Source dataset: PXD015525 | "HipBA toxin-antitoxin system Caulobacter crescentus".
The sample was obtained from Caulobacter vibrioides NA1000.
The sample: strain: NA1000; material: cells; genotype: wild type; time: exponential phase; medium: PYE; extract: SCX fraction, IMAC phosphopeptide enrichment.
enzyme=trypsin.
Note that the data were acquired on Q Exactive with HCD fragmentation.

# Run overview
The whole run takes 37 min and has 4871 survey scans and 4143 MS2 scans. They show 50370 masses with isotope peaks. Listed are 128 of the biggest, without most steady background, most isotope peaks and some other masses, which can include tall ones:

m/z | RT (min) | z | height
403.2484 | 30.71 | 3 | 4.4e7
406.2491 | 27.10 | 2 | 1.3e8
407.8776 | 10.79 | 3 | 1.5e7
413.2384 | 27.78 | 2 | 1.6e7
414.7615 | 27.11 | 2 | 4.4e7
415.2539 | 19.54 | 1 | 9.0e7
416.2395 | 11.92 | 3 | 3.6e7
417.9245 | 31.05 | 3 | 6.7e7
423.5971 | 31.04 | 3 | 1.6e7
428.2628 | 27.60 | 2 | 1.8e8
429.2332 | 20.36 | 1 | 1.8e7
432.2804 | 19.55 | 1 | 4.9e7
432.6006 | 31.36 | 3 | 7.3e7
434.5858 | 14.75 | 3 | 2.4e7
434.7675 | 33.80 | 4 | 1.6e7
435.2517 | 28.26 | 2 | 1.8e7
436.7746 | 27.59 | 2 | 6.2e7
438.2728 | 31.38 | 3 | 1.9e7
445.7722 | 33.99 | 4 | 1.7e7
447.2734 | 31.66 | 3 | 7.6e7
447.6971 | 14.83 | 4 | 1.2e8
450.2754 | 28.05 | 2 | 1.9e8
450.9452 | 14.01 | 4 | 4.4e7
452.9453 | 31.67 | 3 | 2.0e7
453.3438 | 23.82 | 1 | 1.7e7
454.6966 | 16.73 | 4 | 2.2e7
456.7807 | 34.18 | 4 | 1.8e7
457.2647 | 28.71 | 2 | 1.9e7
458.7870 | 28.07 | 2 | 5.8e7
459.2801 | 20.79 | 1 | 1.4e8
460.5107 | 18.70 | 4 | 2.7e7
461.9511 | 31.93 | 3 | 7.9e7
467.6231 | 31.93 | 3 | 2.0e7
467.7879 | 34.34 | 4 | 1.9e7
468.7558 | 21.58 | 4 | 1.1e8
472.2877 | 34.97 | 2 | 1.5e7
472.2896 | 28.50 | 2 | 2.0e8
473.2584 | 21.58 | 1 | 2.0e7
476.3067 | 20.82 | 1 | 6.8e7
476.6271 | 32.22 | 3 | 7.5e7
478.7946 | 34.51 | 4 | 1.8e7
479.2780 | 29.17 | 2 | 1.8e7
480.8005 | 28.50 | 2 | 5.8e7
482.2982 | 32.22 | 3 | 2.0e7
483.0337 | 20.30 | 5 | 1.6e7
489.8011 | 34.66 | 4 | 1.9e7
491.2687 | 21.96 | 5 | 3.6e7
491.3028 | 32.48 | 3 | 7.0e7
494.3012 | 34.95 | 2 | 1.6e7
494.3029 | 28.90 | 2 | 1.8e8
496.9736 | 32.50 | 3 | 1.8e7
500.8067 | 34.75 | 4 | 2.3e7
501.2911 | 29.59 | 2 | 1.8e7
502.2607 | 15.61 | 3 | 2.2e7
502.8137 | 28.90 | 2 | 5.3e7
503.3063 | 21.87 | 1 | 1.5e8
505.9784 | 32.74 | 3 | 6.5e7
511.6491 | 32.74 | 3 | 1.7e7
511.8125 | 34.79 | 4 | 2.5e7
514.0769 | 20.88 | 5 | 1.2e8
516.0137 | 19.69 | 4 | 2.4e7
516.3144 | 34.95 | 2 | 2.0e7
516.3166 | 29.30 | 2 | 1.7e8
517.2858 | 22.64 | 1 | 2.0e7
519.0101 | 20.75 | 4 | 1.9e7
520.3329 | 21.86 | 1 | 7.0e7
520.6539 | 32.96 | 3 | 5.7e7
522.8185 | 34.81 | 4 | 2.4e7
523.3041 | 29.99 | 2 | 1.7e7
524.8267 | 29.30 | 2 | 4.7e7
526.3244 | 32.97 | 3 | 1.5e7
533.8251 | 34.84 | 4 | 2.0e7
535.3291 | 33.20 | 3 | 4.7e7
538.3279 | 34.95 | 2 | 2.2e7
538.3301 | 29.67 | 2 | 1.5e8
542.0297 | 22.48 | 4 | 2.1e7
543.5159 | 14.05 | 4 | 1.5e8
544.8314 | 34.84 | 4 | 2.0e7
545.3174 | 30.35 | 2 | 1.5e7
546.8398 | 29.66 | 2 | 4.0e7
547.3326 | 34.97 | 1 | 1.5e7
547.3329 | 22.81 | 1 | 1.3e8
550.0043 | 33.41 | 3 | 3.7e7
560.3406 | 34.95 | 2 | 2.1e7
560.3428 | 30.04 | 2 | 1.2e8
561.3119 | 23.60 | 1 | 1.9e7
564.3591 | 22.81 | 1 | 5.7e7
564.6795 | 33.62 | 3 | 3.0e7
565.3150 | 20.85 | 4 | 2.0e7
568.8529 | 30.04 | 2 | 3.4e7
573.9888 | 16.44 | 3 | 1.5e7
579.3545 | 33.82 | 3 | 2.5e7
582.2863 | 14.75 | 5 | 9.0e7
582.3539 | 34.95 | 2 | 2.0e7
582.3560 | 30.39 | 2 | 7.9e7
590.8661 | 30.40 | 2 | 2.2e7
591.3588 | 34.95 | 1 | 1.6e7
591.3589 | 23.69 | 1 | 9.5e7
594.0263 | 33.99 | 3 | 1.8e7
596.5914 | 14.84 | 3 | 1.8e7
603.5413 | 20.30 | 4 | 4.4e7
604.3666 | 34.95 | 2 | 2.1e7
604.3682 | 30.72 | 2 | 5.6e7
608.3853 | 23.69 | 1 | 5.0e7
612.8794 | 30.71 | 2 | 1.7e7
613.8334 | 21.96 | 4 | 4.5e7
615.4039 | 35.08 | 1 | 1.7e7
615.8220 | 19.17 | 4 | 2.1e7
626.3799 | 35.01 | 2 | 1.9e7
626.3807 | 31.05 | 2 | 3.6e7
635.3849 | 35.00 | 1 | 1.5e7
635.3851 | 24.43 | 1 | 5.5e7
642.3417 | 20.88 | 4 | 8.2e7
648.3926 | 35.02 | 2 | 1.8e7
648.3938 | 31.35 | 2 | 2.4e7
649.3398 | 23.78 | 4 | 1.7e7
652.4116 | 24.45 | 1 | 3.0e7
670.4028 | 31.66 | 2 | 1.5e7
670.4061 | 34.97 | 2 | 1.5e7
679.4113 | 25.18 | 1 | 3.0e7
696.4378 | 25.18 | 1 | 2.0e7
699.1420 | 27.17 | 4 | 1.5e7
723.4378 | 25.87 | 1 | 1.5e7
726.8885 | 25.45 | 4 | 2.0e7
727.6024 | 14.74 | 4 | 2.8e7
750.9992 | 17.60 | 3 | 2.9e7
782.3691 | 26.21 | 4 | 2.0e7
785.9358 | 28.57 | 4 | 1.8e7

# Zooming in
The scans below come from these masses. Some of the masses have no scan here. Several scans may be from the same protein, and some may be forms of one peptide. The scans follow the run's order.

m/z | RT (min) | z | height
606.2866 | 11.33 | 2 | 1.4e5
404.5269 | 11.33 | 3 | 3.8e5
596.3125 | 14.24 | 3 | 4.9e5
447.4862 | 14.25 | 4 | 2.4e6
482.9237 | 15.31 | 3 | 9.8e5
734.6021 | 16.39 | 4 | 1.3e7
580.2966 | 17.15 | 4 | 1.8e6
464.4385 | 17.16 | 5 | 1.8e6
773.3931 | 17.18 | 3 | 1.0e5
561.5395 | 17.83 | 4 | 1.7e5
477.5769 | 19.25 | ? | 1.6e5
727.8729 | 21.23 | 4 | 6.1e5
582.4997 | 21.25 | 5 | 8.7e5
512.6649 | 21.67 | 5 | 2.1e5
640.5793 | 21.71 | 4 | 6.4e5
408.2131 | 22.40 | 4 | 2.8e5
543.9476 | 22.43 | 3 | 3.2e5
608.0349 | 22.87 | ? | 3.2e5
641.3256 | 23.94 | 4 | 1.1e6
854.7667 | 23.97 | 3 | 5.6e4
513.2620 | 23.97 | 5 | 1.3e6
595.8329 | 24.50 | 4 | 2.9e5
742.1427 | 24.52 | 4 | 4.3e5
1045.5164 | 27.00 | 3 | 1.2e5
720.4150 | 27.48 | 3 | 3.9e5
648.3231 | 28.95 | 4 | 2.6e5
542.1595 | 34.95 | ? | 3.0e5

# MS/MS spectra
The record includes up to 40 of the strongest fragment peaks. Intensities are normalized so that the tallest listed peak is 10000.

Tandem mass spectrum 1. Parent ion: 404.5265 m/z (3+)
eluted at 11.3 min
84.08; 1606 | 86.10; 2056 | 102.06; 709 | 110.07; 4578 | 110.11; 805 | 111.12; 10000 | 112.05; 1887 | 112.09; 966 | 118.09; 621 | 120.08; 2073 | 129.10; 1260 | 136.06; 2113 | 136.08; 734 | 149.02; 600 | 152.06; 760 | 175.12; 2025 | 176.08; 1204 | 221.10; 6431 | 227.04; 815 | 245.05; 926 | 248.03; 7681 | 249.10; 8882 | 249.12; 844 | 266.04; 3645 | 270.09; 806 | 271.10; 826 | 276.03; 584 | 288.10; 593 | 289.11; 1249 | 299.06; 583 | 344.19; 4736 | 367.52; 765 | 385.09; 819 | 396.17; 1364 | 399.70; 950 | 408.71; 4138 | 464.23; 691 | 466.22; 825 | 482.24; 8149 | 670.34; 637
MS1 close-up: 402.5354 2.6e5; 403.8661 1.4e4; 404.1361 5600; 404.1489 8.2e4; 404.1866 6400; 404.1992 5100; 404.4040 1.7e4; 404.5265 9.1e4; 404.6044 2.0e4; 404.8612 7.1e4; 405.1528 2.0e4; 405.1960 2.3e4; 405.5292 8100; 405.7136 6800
Peak identities: y1 +R at 175.12, y8++ at 344.19, y9++ +E at 408.71, y10++ +F at 482.24, y11+++ +H at 367.52, b2 +[-17.0265]-QH at 249.10, b3 +F at 396.17, y8-NH3 at 670.34, y9-H2O++ at 399.70, a2 at 221.10, imm E at 102.06, imm H at 110.07, imm R-NH3 at 112.09, imm F at 120.08
Top candidate: [-17.0265]-QHFEGGGGAGRR
Confidence in the match: good, 90%

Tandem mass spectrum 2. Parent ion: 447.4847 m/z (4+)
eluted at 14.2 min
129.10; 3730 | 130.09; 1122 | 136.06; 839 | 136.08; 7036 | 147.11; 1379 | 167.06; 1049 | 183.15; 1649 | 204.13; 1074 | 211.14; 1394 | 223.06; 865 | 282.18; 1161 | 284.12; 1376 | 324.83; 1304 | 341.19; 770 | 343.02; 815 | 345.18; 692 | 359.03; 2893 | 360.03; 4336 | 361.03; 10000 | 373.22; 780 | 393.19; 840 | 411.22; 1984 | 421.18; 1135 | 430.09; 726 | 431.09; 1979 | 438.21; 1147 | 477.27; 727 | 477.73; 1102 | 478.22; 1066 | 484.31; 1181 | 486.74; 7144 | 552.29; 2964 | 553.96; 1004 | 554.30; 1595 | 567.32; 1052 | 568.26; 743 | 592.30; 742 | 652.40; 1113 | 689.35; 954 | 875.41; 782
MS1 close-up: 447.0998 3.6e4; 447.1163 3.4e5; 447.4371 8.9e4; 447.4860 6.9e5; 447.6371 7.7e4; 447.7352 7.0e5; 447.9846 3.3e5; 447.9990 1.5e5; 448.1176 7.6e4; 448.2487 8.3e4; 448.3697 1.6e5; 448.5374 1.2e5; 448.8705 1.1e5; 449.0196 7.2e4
Peak identities: y1 +K at 147.11, y2 +G at 204.13, y3 +H at 341.19, y5 +PN at 552.29, y6 +H at 689.35, y6++ at 345.18, y8 +AD at 875.41, y8++ at 438.21, y9++ +P at 486.74, y9+++ at 324.83, b6 at 652.40, y1-H2O at 129.10, y1-NH3 at 130.09, y9-H2O++ at 477.73, y9-NH3++ at 478.22, int PL-CO at 183.15, int PL at 211.14, int PLA at 282.18, int PAD at 284.12, int PLAE at 411.22, int PADH at 421.18, imm Y at 136.08
Top candidate: LKPLAEYPADHPNHGK
Confidence in the match: firm, 99%

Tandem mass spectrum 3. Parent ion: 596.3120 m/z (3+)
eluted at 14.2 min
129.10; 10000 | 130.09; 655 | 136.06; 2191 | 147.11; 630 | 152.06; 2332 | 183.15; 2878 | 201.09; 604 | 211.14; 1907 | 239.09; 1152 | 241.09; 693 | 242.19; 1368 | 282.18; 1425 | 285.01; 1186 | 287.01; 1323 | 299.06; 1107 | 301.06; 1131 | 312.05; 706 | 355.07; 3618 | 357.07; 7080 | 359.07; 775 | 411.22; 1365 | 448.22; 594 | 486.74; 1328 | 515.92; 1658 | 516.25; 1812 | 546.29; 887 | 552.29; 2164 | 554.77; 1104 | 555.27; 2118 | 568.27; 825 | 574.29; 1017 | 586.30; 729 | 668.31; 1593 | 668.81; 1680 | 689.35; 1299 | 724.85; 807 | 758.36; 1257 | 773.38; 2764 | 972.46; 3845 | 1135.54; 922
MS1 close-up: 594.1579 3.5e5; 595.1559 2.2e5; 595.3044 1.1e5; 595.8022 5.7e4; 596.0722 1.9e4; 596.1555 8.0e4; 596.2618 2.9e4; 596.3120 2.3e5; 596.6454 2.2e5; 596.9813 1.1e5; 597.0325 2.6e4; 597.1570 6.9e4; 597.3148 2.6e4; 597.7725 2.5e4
The same neutral mass as scan 2, at another charge and at about the same time. Shared peaks include that scan's y1, y5, y6 and y9++.
Peak identities: y1 +K at 147.11, y5 at 552.29, y6 +H at 689.35, y9 +PAD at 972.46, y9++ at 486.74, y10 +Y at 1135.54, y10++ at 568.27, y12++ +AE at 668.31, y13++ +L at 724.85, y14++ +P at 773.38, y14+++ at 515.92, b2 +LK at 242.19, y1-H2O at 129.10, y1-NH3 at 130.09, int PLA at 282.18, int PLAE at 411.22, int PLAEY at 574.29, y14+++ iso1 at 516.25, y12++ iso1 at 668.81
Top candidate: LKPLAEYPADHPNHGK
Confidence in the match: firm, 99%

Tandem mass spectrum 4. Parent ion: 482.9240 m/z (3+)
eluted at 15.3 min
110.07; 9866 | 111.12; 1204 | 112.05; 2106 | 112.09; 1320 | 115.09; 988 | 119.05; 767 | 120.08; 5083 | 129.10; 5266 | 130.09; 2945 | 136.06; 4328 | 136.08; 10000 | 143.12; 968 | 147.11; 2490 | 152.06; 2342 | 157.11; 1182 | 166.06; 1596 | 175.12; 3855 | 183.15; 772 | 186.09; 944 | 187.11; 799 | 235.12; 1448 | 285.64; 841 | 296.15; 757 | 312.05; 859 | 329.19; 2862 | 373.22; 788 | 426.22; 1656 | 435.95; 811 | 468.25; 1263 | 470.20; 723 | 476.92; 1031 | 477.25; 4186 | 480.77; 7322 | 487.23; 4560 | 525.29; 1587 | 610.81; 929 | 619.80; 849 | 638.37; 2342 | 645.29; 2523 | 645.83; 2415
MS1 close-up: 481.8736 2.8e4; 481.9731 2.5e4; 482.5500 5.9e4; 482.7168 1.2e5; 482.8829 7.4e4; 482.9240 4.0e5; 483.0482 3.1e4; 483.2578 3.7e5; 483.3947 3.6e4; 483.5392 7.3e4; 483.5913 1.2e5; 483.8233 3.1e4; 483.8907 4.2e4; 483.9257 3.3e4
Peak identities: y1 +R at 175.12, y3 +PG at 329.19, y9++ at 480.77, y13++ at 645.83, b5 at 487.23, b7 +TG at 645.29, y1-H2O at 157.11, y6-NH3 at 638.37, b5-NH3 at 470.20, b6-H2O++ at 285.64, precursor-H2O+++ at 476.92, precursor-NH3+++ at 477.25, imm R-NH3 at 112.09, imm F at 120.08
Top candidate: RASGDTGFGLRPGR
Confidence in the match: good, 90%

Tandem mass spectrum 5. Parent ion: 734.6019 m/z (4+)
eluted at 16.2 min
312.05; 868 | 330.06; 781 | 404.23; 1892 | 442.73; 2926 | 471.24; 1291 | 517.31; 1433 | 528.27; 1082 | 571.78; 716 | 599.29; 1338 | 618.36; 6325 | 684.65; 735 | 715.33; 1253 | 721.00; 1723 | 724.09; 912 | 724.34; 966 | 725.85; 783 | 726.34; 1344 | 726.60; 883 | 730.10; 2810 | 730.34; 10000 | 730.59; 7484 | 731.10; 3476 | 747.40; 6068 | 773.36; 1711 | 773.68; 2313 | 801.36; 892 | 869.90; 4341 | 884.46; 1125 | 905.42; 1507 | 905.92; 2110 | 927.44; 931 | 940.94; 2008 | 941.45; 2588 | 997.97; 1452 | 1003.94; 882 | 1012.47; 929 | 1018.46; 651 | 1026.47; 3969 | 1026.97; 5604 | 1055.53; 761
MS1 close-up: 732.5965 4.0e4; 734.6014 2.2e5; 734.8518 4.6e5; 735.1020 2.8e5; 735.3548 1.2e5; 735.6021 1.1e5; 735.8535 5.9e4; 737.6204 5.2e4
Peak identities: none made
Top candidate: none found

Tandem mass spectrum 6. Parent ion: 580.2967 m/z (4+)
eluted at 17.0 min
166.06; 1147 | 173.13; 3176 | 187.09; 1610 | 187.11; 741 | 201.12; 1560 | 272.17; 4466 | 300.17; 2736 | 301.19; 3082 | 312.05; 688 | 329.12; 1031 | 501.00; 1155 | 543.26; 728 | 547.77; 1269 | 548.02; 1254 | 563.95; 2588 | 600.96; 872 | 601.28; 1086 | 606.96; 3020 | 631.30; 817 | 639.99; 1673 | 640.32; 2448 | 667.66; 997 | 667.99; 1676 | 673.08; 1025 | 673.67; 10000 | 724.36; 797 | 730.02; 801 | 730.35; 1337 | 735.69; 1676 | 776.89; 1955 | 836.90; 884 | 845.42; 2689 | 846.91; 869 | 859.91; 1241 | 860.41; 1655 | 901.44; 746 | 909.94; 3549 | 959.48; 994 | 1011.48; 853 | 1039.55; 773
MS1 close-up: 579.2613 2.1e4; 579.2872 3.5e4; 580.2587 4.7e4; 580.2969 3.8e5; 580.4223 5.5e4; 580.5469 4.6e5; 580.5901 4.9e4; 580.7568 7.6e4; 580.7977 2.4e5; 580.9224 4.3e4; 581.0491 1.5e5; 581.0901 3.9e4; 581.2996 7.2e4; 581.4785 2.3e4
Peak identities: y3 +PGK at 301.19, y9 at 1039.55, y15++ at 776.89, y16++ +H at 845.42, y16+++ at 563.95, y17++ +E at 909.94, y17+++ at 606.96, y18++ +V at 959.48, y18+++ at 639.99, y19+++ +T at 673.67, y20+++ +W at 735.69, b2 +LW at 300.17, y2-NH3 at 187.11, y16-NH3++ at 836.90, y17-NH3++ at 901.44, b12-H2O++ at 631.30, a2 at 272.17, int TV-CO at 173.13, int TV at 201.12, y18+++ iso1 at 640.32
Top candidate: LWTVEHGARGGDELNRPEPGK
Confidence in the match: good, 90%

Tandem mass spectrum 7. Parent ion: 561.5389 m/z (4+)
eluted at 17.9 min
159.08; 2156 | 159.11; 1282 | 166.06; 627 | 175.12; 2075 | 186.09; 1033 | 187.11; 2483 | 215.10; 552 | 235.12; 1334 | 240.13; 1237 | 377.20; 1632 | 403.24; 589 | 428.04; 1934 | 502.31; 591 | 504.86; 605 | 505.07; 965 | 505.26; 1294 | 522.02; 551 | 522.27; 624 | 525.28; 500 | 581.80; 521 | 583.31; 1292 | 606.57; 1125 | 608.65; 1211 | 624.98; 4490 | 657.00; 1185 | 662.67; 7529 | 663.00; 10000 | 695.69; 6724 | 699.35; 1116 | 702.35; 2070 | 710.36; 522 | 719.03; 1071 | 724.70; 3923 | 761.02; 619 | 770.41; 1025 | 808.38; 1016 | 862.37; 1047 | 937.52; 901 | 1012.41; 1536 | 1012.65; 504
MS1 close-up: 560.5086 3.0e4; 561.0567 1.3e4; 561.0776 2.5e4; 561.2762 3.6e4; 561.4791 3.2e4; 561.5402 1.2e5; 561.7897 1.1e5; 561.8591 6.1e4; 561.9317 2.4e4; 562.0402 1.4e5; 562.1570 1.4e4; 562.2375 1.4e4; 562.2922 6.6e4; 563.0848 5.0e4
Peak identities: y1 +R at 175.12, y3 +MA at 377.20, y8 at 862.37, y12++ at 702.35, y14++ +PD at 808.38, y16+++ +TR at 624.98, y17+++ +I at 662.67, y18+++ +V at 695.69, y18++++ at 522.02, y19+++ +S at 724.70, b2 +AS at 159.08, b3-H2O at 240.13, b9-NH3++ at 505.26, int SV-CO at 159.11, int SV at 187.11, y18++++ iso1 at 522.27, y17+++ iso1 at 663.00
Top candidate: ASVITRPDWARKPSGEDMAR
Confidence in the match: good, 90%

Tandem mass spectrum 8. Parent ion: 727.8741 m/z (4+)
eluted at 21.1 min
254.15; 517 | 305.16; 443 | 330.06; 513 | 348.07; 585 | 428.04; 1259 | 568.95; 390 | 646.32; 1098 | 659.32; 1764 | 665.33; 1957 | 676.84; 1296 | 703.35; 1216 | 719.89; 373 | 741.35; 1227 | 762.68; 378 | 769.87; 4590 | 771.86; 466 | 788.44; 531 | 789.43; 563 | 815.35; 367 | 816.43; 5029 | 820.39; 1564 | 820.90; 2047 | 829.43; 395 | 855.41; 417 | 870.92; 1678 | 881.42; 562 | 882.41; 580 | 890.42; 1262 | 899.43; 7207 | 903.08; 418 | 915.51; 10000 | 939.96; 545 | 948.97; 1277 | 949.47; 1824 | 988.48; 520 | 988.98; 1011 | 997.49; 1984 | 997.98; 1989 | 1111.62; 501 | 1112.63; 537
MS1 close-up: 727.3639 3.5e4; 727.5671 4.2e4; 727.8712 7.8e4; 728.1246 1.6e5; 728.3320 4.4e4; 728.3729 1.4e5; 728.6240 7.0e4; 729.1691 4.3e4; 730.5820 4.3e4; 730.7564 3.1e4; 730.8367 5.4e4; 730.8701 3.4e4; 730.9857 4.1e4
Peak identities: y11++ at 676.84, y12++ +E at 741.35, y13++ +G at 769.87, y14++ +T at 820.39, y15++ +T at 870.92, y16++ +G at 899.43, y17++ +V at 948.97, y18++ +P at 997.49, y18+++ at 665.33, b7 at 646.32, b8 +G at 703.35, b9 +L at 816.43, b10 +V at 915.51, b12 +PV at 1111.62, b18++ at 829.43, y16-H2O++ at 890.42, y17-H2O++ at 939.96, y18-H2O++ at 988.48, y18-NH3++ at 988.98, a9 at 788.44, int PVG at 254.15, y14++ iso1 at 820.90, y17++ iso1 at 949.47, b12 iso1 at 1112.63
Top candidate: [-17.0265]-QIAGGVHGLVPVGTTGETSTLSHEEHRR
Confidence in the match: good, 90%

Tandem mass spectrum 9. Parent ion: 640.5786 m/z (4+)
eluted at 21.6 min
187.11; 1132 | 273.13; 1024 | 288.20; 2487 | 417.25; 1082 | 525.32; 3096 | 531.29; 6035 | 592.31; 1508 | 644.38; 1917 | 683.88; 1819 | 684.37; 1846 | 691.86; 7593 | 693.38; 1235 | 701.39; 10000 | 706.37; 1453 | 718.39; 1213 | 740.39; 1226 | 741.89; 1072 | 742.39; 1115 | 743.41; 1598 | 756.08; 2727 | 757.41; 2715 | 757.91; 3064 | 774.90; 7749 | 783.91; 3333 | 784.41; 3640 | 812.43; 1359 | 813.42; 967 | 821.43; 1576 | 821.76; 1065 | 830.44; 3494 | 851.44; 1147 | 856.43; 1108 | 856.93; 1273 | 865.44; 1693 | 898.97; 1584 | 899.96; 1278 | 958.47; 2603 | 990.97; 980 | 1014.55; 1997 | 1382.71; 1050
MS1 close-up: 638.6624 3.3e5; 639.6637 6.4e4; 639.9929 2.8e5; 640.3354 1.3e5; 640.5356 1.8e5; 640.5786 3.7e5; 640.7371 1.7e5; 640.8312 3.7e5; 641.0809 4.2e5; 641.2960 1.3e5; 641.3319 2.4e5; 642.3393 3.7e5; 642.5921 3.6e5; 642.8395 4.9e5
Peak identities: y2 +IR at 288.20, y3 +E at 417.25, y4 +N at 531.29, y5 +L at 644.38, y6 +G at 701.39, y7 +E at 830.44, b8 at 1014.55, b12 at 1382.71, b12++ at 691.86, b13++ +P at 740.39, b14++ +S at 783.91, b15++ +Y at 865.44, b17++ +EG at 958.47, y6-NH3 at 684.37, y7-H2O at 812.43, y7-NH3 at 813.42, b14-H2O++ at 774.90, b15-H2O++ at 856.43, b15-NH3++ at 856.93, b14++ iso1 at 784.41
Top candidate: LDELLHRHPVGDPSYEGLNEIR
Confidence in the match: good, 90%

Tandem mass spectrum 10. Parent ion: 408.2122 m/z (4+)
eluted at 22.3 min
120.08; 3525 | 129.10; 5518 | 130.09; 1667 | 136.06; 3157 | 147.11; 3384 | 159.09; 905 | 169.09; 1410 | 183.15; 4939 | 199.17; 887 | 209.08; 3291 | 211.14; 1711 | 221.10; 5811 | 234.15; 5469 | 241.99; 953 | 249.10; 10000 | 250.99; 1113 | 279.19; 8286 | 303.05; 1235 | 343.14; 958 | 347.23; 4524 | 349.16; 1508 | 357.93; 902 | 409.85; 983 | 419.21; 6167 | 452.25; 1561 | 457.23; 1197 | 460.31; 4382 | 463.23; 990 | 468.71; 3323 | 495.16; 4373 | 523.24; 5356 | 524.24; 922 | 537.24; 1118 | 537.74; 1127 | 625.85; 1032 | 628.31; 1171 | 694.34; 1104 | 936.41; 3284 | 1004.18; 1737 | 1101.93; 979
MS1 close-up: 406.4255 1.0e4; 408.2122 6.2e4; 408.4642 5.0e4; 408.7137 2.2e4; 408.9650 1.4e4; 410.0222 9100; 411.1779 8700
Peak identities: y1 +K at 147.11, y2 +S at 234.15, y3 +L at 347.23, y4 +L at 460.31, y5++ +P at 279.19, y10++ at 625.85, b2 +[-17.0265]-QH at 249.10, b4 +MD at 495.16, b7 +VWR at 936.41, b7++ at 468.71, b8++ +H at 537.24, y1-H2O at 129.10, y1-NH3 at 130.09, a2 at 221.10, int PL-CO at 183.15, int PL at 211.14, imm W at 159.09, b8++ iso1 at 537.74
Top candidate: [-17.0265]-QHMDVWRHPLLSK
Confidence in the match: firm, 99%

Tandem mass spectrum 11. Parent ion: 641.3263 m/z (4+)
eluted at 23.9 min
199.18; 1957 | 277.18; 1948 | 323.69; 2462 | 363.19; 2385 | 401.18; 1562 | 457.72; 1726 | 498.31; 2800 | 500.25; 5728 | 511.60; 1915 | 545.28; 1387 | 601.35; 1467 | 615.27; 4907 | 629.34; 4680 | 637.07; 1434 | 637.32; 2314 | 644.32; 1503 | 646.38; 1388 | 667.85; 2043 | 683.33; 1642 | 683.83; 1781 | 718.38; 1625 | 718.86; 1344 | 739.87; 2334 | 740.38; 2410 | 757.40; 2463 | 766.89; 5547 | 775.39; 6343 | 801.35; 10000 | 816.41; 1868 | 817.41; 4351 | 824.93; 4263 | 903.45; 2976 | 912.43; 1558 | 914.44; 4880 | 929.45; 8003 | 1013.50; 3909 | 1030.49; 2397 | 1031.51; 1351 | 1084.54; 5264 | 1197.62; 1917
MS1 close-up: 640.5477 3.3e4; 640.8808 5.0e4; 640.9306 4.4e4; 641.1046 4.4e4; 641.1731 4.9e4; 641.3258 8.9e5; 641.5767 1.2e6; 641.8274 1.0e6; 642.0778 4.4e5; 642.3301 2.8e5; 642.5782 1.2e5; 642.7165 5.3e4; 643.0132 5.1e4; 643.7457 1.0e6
Peak identities: y3 +SEK at 363.19, y4 +H at 500.25, y5 +D at 615.27, y6 +W at 801.35, y6++ at 401.18, y7 +I at 914.44, y7++ at 457.72, y8 +V at 1013.50, y9 +A at 1084.54, y10 +L at 1197.62, y11++ +H at 667.85, y13++ +PT at 766.89, y13+++ at 511.60, y14++ +T at 817.41, y14+++ at 545.28, y16++ +GD at 903.45, b4 at 498.31, b5 +M at 629.34, b6 +Q at 757.40, b8 +GD at 929.45, b9 +T at 1030.49, b12++ +PTH at 683.33, b13++ +L at 739.87, b14++ +A at 775.39, b15++ +V at 824.93, b6-NH3 at 740.38, b8-NH3 at 912.43, b15-NH3++ at 816.41, a2 at 199.18, a5 at 601.35, precursor-NH3++++ at 637.07, precursor-NH3++++ iso1 at 637.32, b12++ iso1 at 683.83
Top candidate: LLRDMQGDTPTHLAVIWDHSEK
Confidence in the match: firm, 99%

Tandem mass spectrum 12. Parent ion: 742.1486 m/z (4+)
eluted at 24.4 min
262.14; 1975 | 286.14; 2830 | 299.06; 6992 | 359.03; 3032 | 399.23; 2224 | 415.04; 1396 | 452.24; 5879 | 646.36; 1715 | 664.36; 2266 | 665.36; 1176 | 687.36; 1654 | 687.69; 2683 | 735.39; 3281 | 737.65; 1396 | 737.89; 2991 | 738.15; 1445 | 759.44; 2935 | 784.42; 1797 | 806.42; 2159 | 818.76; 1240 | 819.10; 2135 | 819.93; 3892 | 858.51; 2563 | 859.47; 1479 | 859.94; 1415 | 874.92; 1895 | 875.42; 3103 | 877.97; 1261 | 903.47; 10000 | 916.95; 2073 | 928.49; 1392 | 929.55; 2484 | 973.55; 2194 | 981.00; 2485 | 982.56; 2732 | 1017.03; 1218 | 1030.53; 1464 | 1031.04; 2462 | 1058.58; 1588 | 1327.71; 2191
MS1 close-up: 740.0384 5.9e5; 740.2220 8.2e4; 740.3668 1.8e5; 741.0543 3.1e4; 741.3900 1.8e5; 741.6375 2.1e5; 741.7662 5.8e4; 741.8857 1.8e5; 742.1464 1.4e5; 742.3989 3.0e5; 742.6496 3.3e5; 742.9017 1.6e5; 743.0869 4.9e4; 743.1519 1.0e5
Peak identities: y2 +DK at 262.14, y5 +IRD at 646.36, y6 +L at 759.44, y7 +V at 858.51, y8 +A at 929.55, y9 +E at 1058.58, y12 +PTA at 1327.71, y12++ at 664.36, y17++ at 877.97, y18++ +T at 928.49, y24+++ at 818.76, b3 +GDL at 286.14, b4 +L at 399.23, b10 at 973.55, b16++ at 784.42, b17++ +A at 819.93, b18-H2O++ at 859.47, precursor-H2O++++ at 737.65, precursor-NH3++++ at 737.89, precursor-NH3++++ iso1 at 738.15, y24+++ iso1 at 819.10
Top candidate: GDLLIHGGPIHTGVEAAPTAEAVLIRDDK
Confidence in the match: firm, 99%

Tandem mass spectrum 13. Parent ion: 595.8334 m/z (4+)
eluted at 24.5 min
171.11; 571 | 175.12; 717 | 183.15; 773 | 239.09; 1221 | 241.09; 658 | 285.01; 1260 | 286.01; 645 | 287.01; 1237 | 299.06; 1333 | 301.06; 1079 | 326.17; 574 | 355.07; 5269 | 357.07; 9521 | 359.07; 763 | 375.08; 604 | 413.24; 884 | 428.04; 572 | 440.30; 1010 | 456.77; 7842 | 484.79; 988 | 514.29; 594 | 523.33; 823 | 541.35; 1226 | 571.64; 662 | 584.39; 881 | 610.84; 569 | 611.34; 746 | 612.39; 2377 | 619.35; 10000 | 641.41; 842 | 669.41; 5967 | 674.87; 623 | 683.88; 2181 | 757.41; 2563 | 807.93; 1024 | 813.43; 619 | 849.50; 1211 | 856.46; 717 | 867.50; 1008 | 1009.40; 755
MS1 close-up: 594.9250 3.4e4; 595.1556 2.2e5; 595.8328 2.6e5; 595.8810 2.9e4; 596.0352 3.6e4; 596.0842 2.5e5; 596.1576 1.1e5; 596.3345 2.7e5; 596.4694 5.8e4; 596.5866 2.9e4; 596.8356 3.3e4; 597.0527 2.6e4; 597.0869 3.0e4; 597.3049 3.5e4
Peak identities: y1 +R at 175.12, y8++ at 456.77, y9++ +D at 514.29, y11++ +PI at 619.35, y11+++ at 413.24, y12++ +E at 683.88, y13++ +F at 757.41, y14++ +T at 807.93, y15++ +P at 856.46, b4 at 440.30, b5 +T at 541.35, b6 +A at 612.39, b7 +G at 669.41, b9 +PT at 867.50, y11-NH3++ at 610.84, y12-H2O++ at 674.87, b5-H2O at 523.33, b9-H2O at 849.50, a7 at 641.41, int GI at 171.11, int PID at 326.17, y11-NH3++ iso1 at 611.34
Top candidate: RALVTAGPTFEPIDPVRGITNR
Confidence in the match: firm, 99%

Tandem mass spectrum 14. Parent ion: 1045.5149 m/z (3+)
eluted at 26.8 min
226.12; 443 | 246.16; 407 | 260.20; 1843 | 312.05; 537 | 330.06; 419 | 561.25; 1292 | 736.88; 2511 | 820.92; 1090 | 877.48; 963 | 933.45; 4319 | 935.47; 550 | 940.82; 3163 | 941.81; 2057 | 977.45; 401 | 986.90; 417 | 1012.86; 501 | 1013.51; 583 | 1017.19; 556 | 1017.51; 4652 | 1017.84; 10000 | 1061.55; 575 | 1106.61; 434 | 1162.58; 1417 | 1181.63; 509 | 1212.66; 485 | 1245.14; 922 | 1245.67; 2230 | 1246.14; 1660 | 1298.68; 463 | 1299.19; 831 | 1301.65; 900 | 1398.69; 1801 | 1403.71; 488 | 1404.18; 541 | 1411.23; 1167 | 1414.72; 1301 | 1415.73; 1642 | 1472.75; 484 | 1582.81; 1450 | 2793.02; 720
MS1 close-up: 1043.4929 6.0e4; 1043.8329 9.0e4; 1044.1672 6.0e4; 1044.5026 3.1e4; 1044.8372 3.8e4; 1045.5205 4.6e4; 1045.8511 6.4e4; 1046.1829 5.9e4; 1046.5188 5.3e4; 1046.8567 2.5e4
Peak identities: y2 +LK at 260.20, y9 at 933.45, y10 +K at 1061.55, y11 +T at 1162.58, y14 +PNV at 1472.75, y14++ at 736.88, y16++ +PA at 820.92, y17++ +L at 877.48, y27+++ at 940.82, b10-H2O++ at 561.25, precursor-H3PO4+++ at 1012.86
Top candidate: FS[+79.9663]PQGDAVTRIELPAPNVTKPCFGGPDLK
Confidence in the match: fair, 75%
Not ruled out: FSPQGDAVT[+79.9663]RIELPAPNVTKPCFGGPDLK - speculative, 15%

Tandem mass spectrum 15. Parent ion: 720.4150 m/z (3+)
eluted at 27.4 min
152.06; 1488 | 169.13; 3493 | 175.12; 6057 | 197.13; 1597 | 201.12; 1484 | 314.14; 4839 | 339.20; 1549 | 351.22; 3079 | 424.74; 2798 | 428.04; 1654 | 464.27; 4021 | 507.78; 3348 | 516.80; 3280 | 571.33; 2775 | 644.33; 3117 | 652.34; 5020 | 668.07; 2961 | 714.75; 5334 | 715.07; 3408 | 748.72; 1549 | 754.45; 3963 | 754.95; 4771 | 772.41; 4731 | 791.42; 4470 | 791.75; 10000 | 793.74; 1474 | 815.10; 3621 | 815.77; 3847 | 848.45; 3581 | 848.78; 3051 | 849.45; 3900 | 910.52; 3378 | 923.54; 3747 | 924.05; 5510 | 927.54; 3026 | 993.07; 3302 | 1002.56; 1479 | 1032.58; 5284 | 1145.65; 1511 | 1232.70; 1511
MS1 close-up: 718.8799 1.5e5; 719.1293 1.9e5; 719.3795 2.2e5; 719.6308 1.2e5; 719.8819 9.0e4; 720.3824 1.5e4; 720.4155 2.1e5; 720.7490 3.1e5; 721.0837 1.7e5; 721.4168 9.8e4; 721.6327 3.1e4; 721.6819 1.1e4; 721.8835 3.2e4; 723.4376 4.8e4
Peak identities: y1 +R at 175.12, y6++ at 351.22, y8 +PE at 927.54, y8++ at 464.27, y9++ +S at 507.78, y14++ at 754.45, y17++ +PLQ at 923.54, y18+++ +R at 668.07, b2 +[+27.9949]-ER at 314.14, b5 +PLQ at 652.34, b7 +PV at 848.45, b7++ at 424.74, b9 +LA at 1032.58, b9++ at 516.80, b10 +L at 1145.65, b11 +S at 1232.70, b18++ at 993.07, y5-NH3 at 571.33, y8-NH3 at 910.52, precursor-NH3+++ at 714.75, int PV-CO at 169.13, int PV at 197.13, int LS at 201.12, int PLQ at 339.20, y14++ iso1 at 754.95, b7 iso1 at 849.45, y17++ iso1 at 924.05
Top candidate: [+27.9949]-ERPLQPVLALSPEISAVRR
Confidence in the match: speculative, 15%
Not ruled out: [+27.9949]-ERPLQPVLALSPELSAVRR - speculative, 15%; other - fair, 70%

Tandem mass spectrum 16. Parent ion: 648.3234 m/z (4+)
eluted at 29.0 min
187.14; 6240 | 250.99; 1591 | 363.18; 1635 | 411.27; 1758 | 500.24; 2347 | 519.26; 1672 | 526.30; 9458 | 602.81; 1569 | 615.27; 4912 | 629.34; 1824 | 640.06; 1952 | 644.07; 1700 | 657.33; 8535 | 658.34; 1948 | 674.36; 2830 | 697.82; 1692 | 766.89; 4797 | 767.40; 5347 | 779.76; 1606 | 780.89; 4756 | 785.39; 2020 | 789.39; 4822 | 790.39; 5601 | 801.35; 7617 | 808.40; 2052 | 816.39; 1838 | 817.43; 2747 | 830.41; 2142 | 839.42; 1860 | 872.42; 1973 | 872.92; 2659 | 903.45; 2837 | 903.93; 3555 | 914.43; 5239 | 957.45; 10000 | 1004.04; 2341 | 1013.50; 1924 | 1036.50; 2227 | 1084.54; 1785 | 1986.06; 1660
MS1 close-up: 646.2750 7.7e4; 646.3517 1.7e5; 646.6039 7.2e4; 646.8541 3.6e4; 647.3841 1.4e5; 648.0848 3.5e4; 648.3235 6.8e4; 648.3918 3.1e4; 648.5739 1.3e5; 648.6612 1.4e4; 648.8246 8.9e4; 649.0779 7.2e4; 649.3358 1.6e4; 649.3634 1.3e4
Against scan 11, this peptide measures about 27.99 Da heavier. Recurring here: scan 11's y5, y6, y7, y8, y9, y13++, y14++ and y16++. Moved by the same mass, divided by the ion's charge: that scan's b4 to 526.30, b5 to 657.33, b6 to 785.39, b8 to 957.45, b14++ to 789.39.
Peak identities: y3 +SEK at 363.18, y4 +H at 500.24, y5 +D at 615.27, y6 +W at 801.35, y7 +I at 914.43, y8 +V at 1013.50, y9 +A at 1084.54, y13++ at 766.89, y14++ +T at 817.43, y16++ +GD at 903.45, b3 +[+27.9949]-LLR at 411.27, b4 +D at 526.30, b5 +M at 657.33, b6 +Q at 785.39, b8 +GD at 957.45, b14++ at 789.39, y14-H2O++ at 808.40, b14-NH3++ at 780.89, b15-NH3++ at 830.41, a5 at 629.34, precursor-NH3++++ at 644.07
Top candidate: [+27.9949]-LLRDMQGDTPTHLAVIWDHSEK
Confidence in the match: good, 85%
Not ruled out: other - speculative, 15%

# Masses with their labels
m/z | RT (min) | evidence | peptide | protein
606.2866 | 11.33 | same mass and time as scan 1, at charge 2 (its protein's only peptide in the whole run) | [-17.0265]-QHFEGGGGAGRR | ATP phosphoribosyltransferase regulatory subunit (A0A0H3CDV1) (rests on one peptide)
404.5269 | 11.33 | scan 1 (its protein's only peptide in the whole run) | [-17.0265]-QHFEGGGGAGRR | ATP phosphoribosyltransferase regulatory subunit (A0A0H3CDV1) (rests on one peptide)
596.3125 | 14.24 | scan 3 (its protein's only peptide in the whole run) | LKPLAEYPADHPNHGK | DUF1330 domain-containing protein (A0A0H3CCJ9) (rests on one peptide)
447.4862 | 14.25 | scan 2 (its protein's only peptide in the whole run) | LKPLAEYPADHPNHGK | DUF1330 domain-containing protein (A0A0H3CCJ9) (rests on one peptide)
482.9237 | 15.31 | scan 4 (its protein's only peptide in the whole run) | RASGDTGFGLRPGR | chorismate mutase (A0A0H3C8Q9) (rests on one peptide)
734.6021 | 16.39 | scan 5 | no label | -
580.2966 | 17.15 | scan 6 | LWTVEHGARGGDELNRPEPGK | Glucose / sorbosone dehydrogenase (A0A0H3C7S1)
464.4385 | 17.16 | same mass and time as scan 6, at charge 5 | LWTVEHGARGGDELNRPEPGK | Glucose / sorbosone dehydrogenase (A0A0H3C7S1)
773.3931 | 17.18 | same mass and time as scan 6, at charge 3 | LWTVEHGARGGDELNRPEPGK | Glucose / sorbosone dehydrogenase (A0A0H3C7S1)
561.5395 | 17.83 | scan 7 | ASVITRPDWARKPSGEDMAR | tonB1
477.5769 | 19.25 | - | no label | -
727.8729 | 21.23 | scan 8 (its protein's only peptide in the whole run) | [-17.0265]-QIAGGVHGLVPVGTTGETSTLSHEEHRR | dapA (rests on one peptide)
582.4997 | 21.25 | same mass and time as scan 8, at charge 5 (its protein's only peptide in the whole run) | [-17.0265]-QIAGGVHGLVPVGTTGETSTLSHEEHRR | dapA (rests on one peptide)
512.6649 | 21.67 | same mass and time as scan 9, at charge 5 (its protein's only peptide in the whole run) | LDELLHRHPVGDPSYEGLNEIR | cckA (rests on one peptide)
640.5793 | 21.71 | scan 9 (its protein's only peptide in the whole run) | LDELLHRHPVGDPSYEGLNEIR | cckA (rests on one peptide)
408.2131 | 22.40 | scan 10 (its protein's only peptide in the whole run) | [-17.0265]-QHMDVWRHPLLSK | TolB protein (A0A0H3C2S9) (rests on one peptide)
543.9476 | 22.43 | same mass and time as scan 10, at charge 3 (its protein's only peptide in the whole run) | [-17.0265]-QHMDVWRHPLLSK | TolB protein (A0A0H3C2S9) (rests on one peptide)
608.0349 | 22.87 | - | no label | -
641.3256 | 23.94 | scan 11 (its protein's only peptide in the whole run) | LLRDMQGDTPTHLAVIWDHSEK | polA (rests on one peptide)
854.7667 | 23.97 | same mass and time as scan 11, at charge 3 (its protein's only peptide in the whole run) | LLRDMQGDTPTHLAVIWDHSEK | polA (rests on one peptide)
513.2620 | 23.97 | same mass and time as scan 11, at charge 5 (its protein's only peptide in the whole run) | LLRDMQGDTPTHLAVIWDHSEK | polA (rests on one peptide)
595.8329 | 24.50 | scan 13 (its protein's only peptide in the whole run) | RALVTAGPTFEPIDPVRGITNR | coaBC (rests on one peptide)
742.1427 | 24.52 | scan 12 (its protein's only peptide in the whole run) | GDLLIHGGPIHTGVEAAPTAEAVLIRDDK | Metal-dependent hydrolase (A0A0H3C7L1) (rests on one peptide)
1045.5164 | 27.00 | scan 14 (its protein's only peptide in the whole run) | FS[+79.9663]PQGDAVTRIELPAPNVTKPCFGGPDLK (site uncertain) | xylC (rests on one peptide)
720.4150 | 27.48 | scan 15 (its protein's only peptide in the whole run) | [+27.9949]-ERPLQPVLALSPEISAVRR (only a guess) | Pyruvate kinase (A0A0H3C915), if the peptide is right (rests on one peptide)
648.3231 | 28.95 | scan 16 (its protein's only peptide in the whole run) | [+27.9949]-LLRDMQGDTPTHLAVIWDHSEK | polA (rests on one peptide)
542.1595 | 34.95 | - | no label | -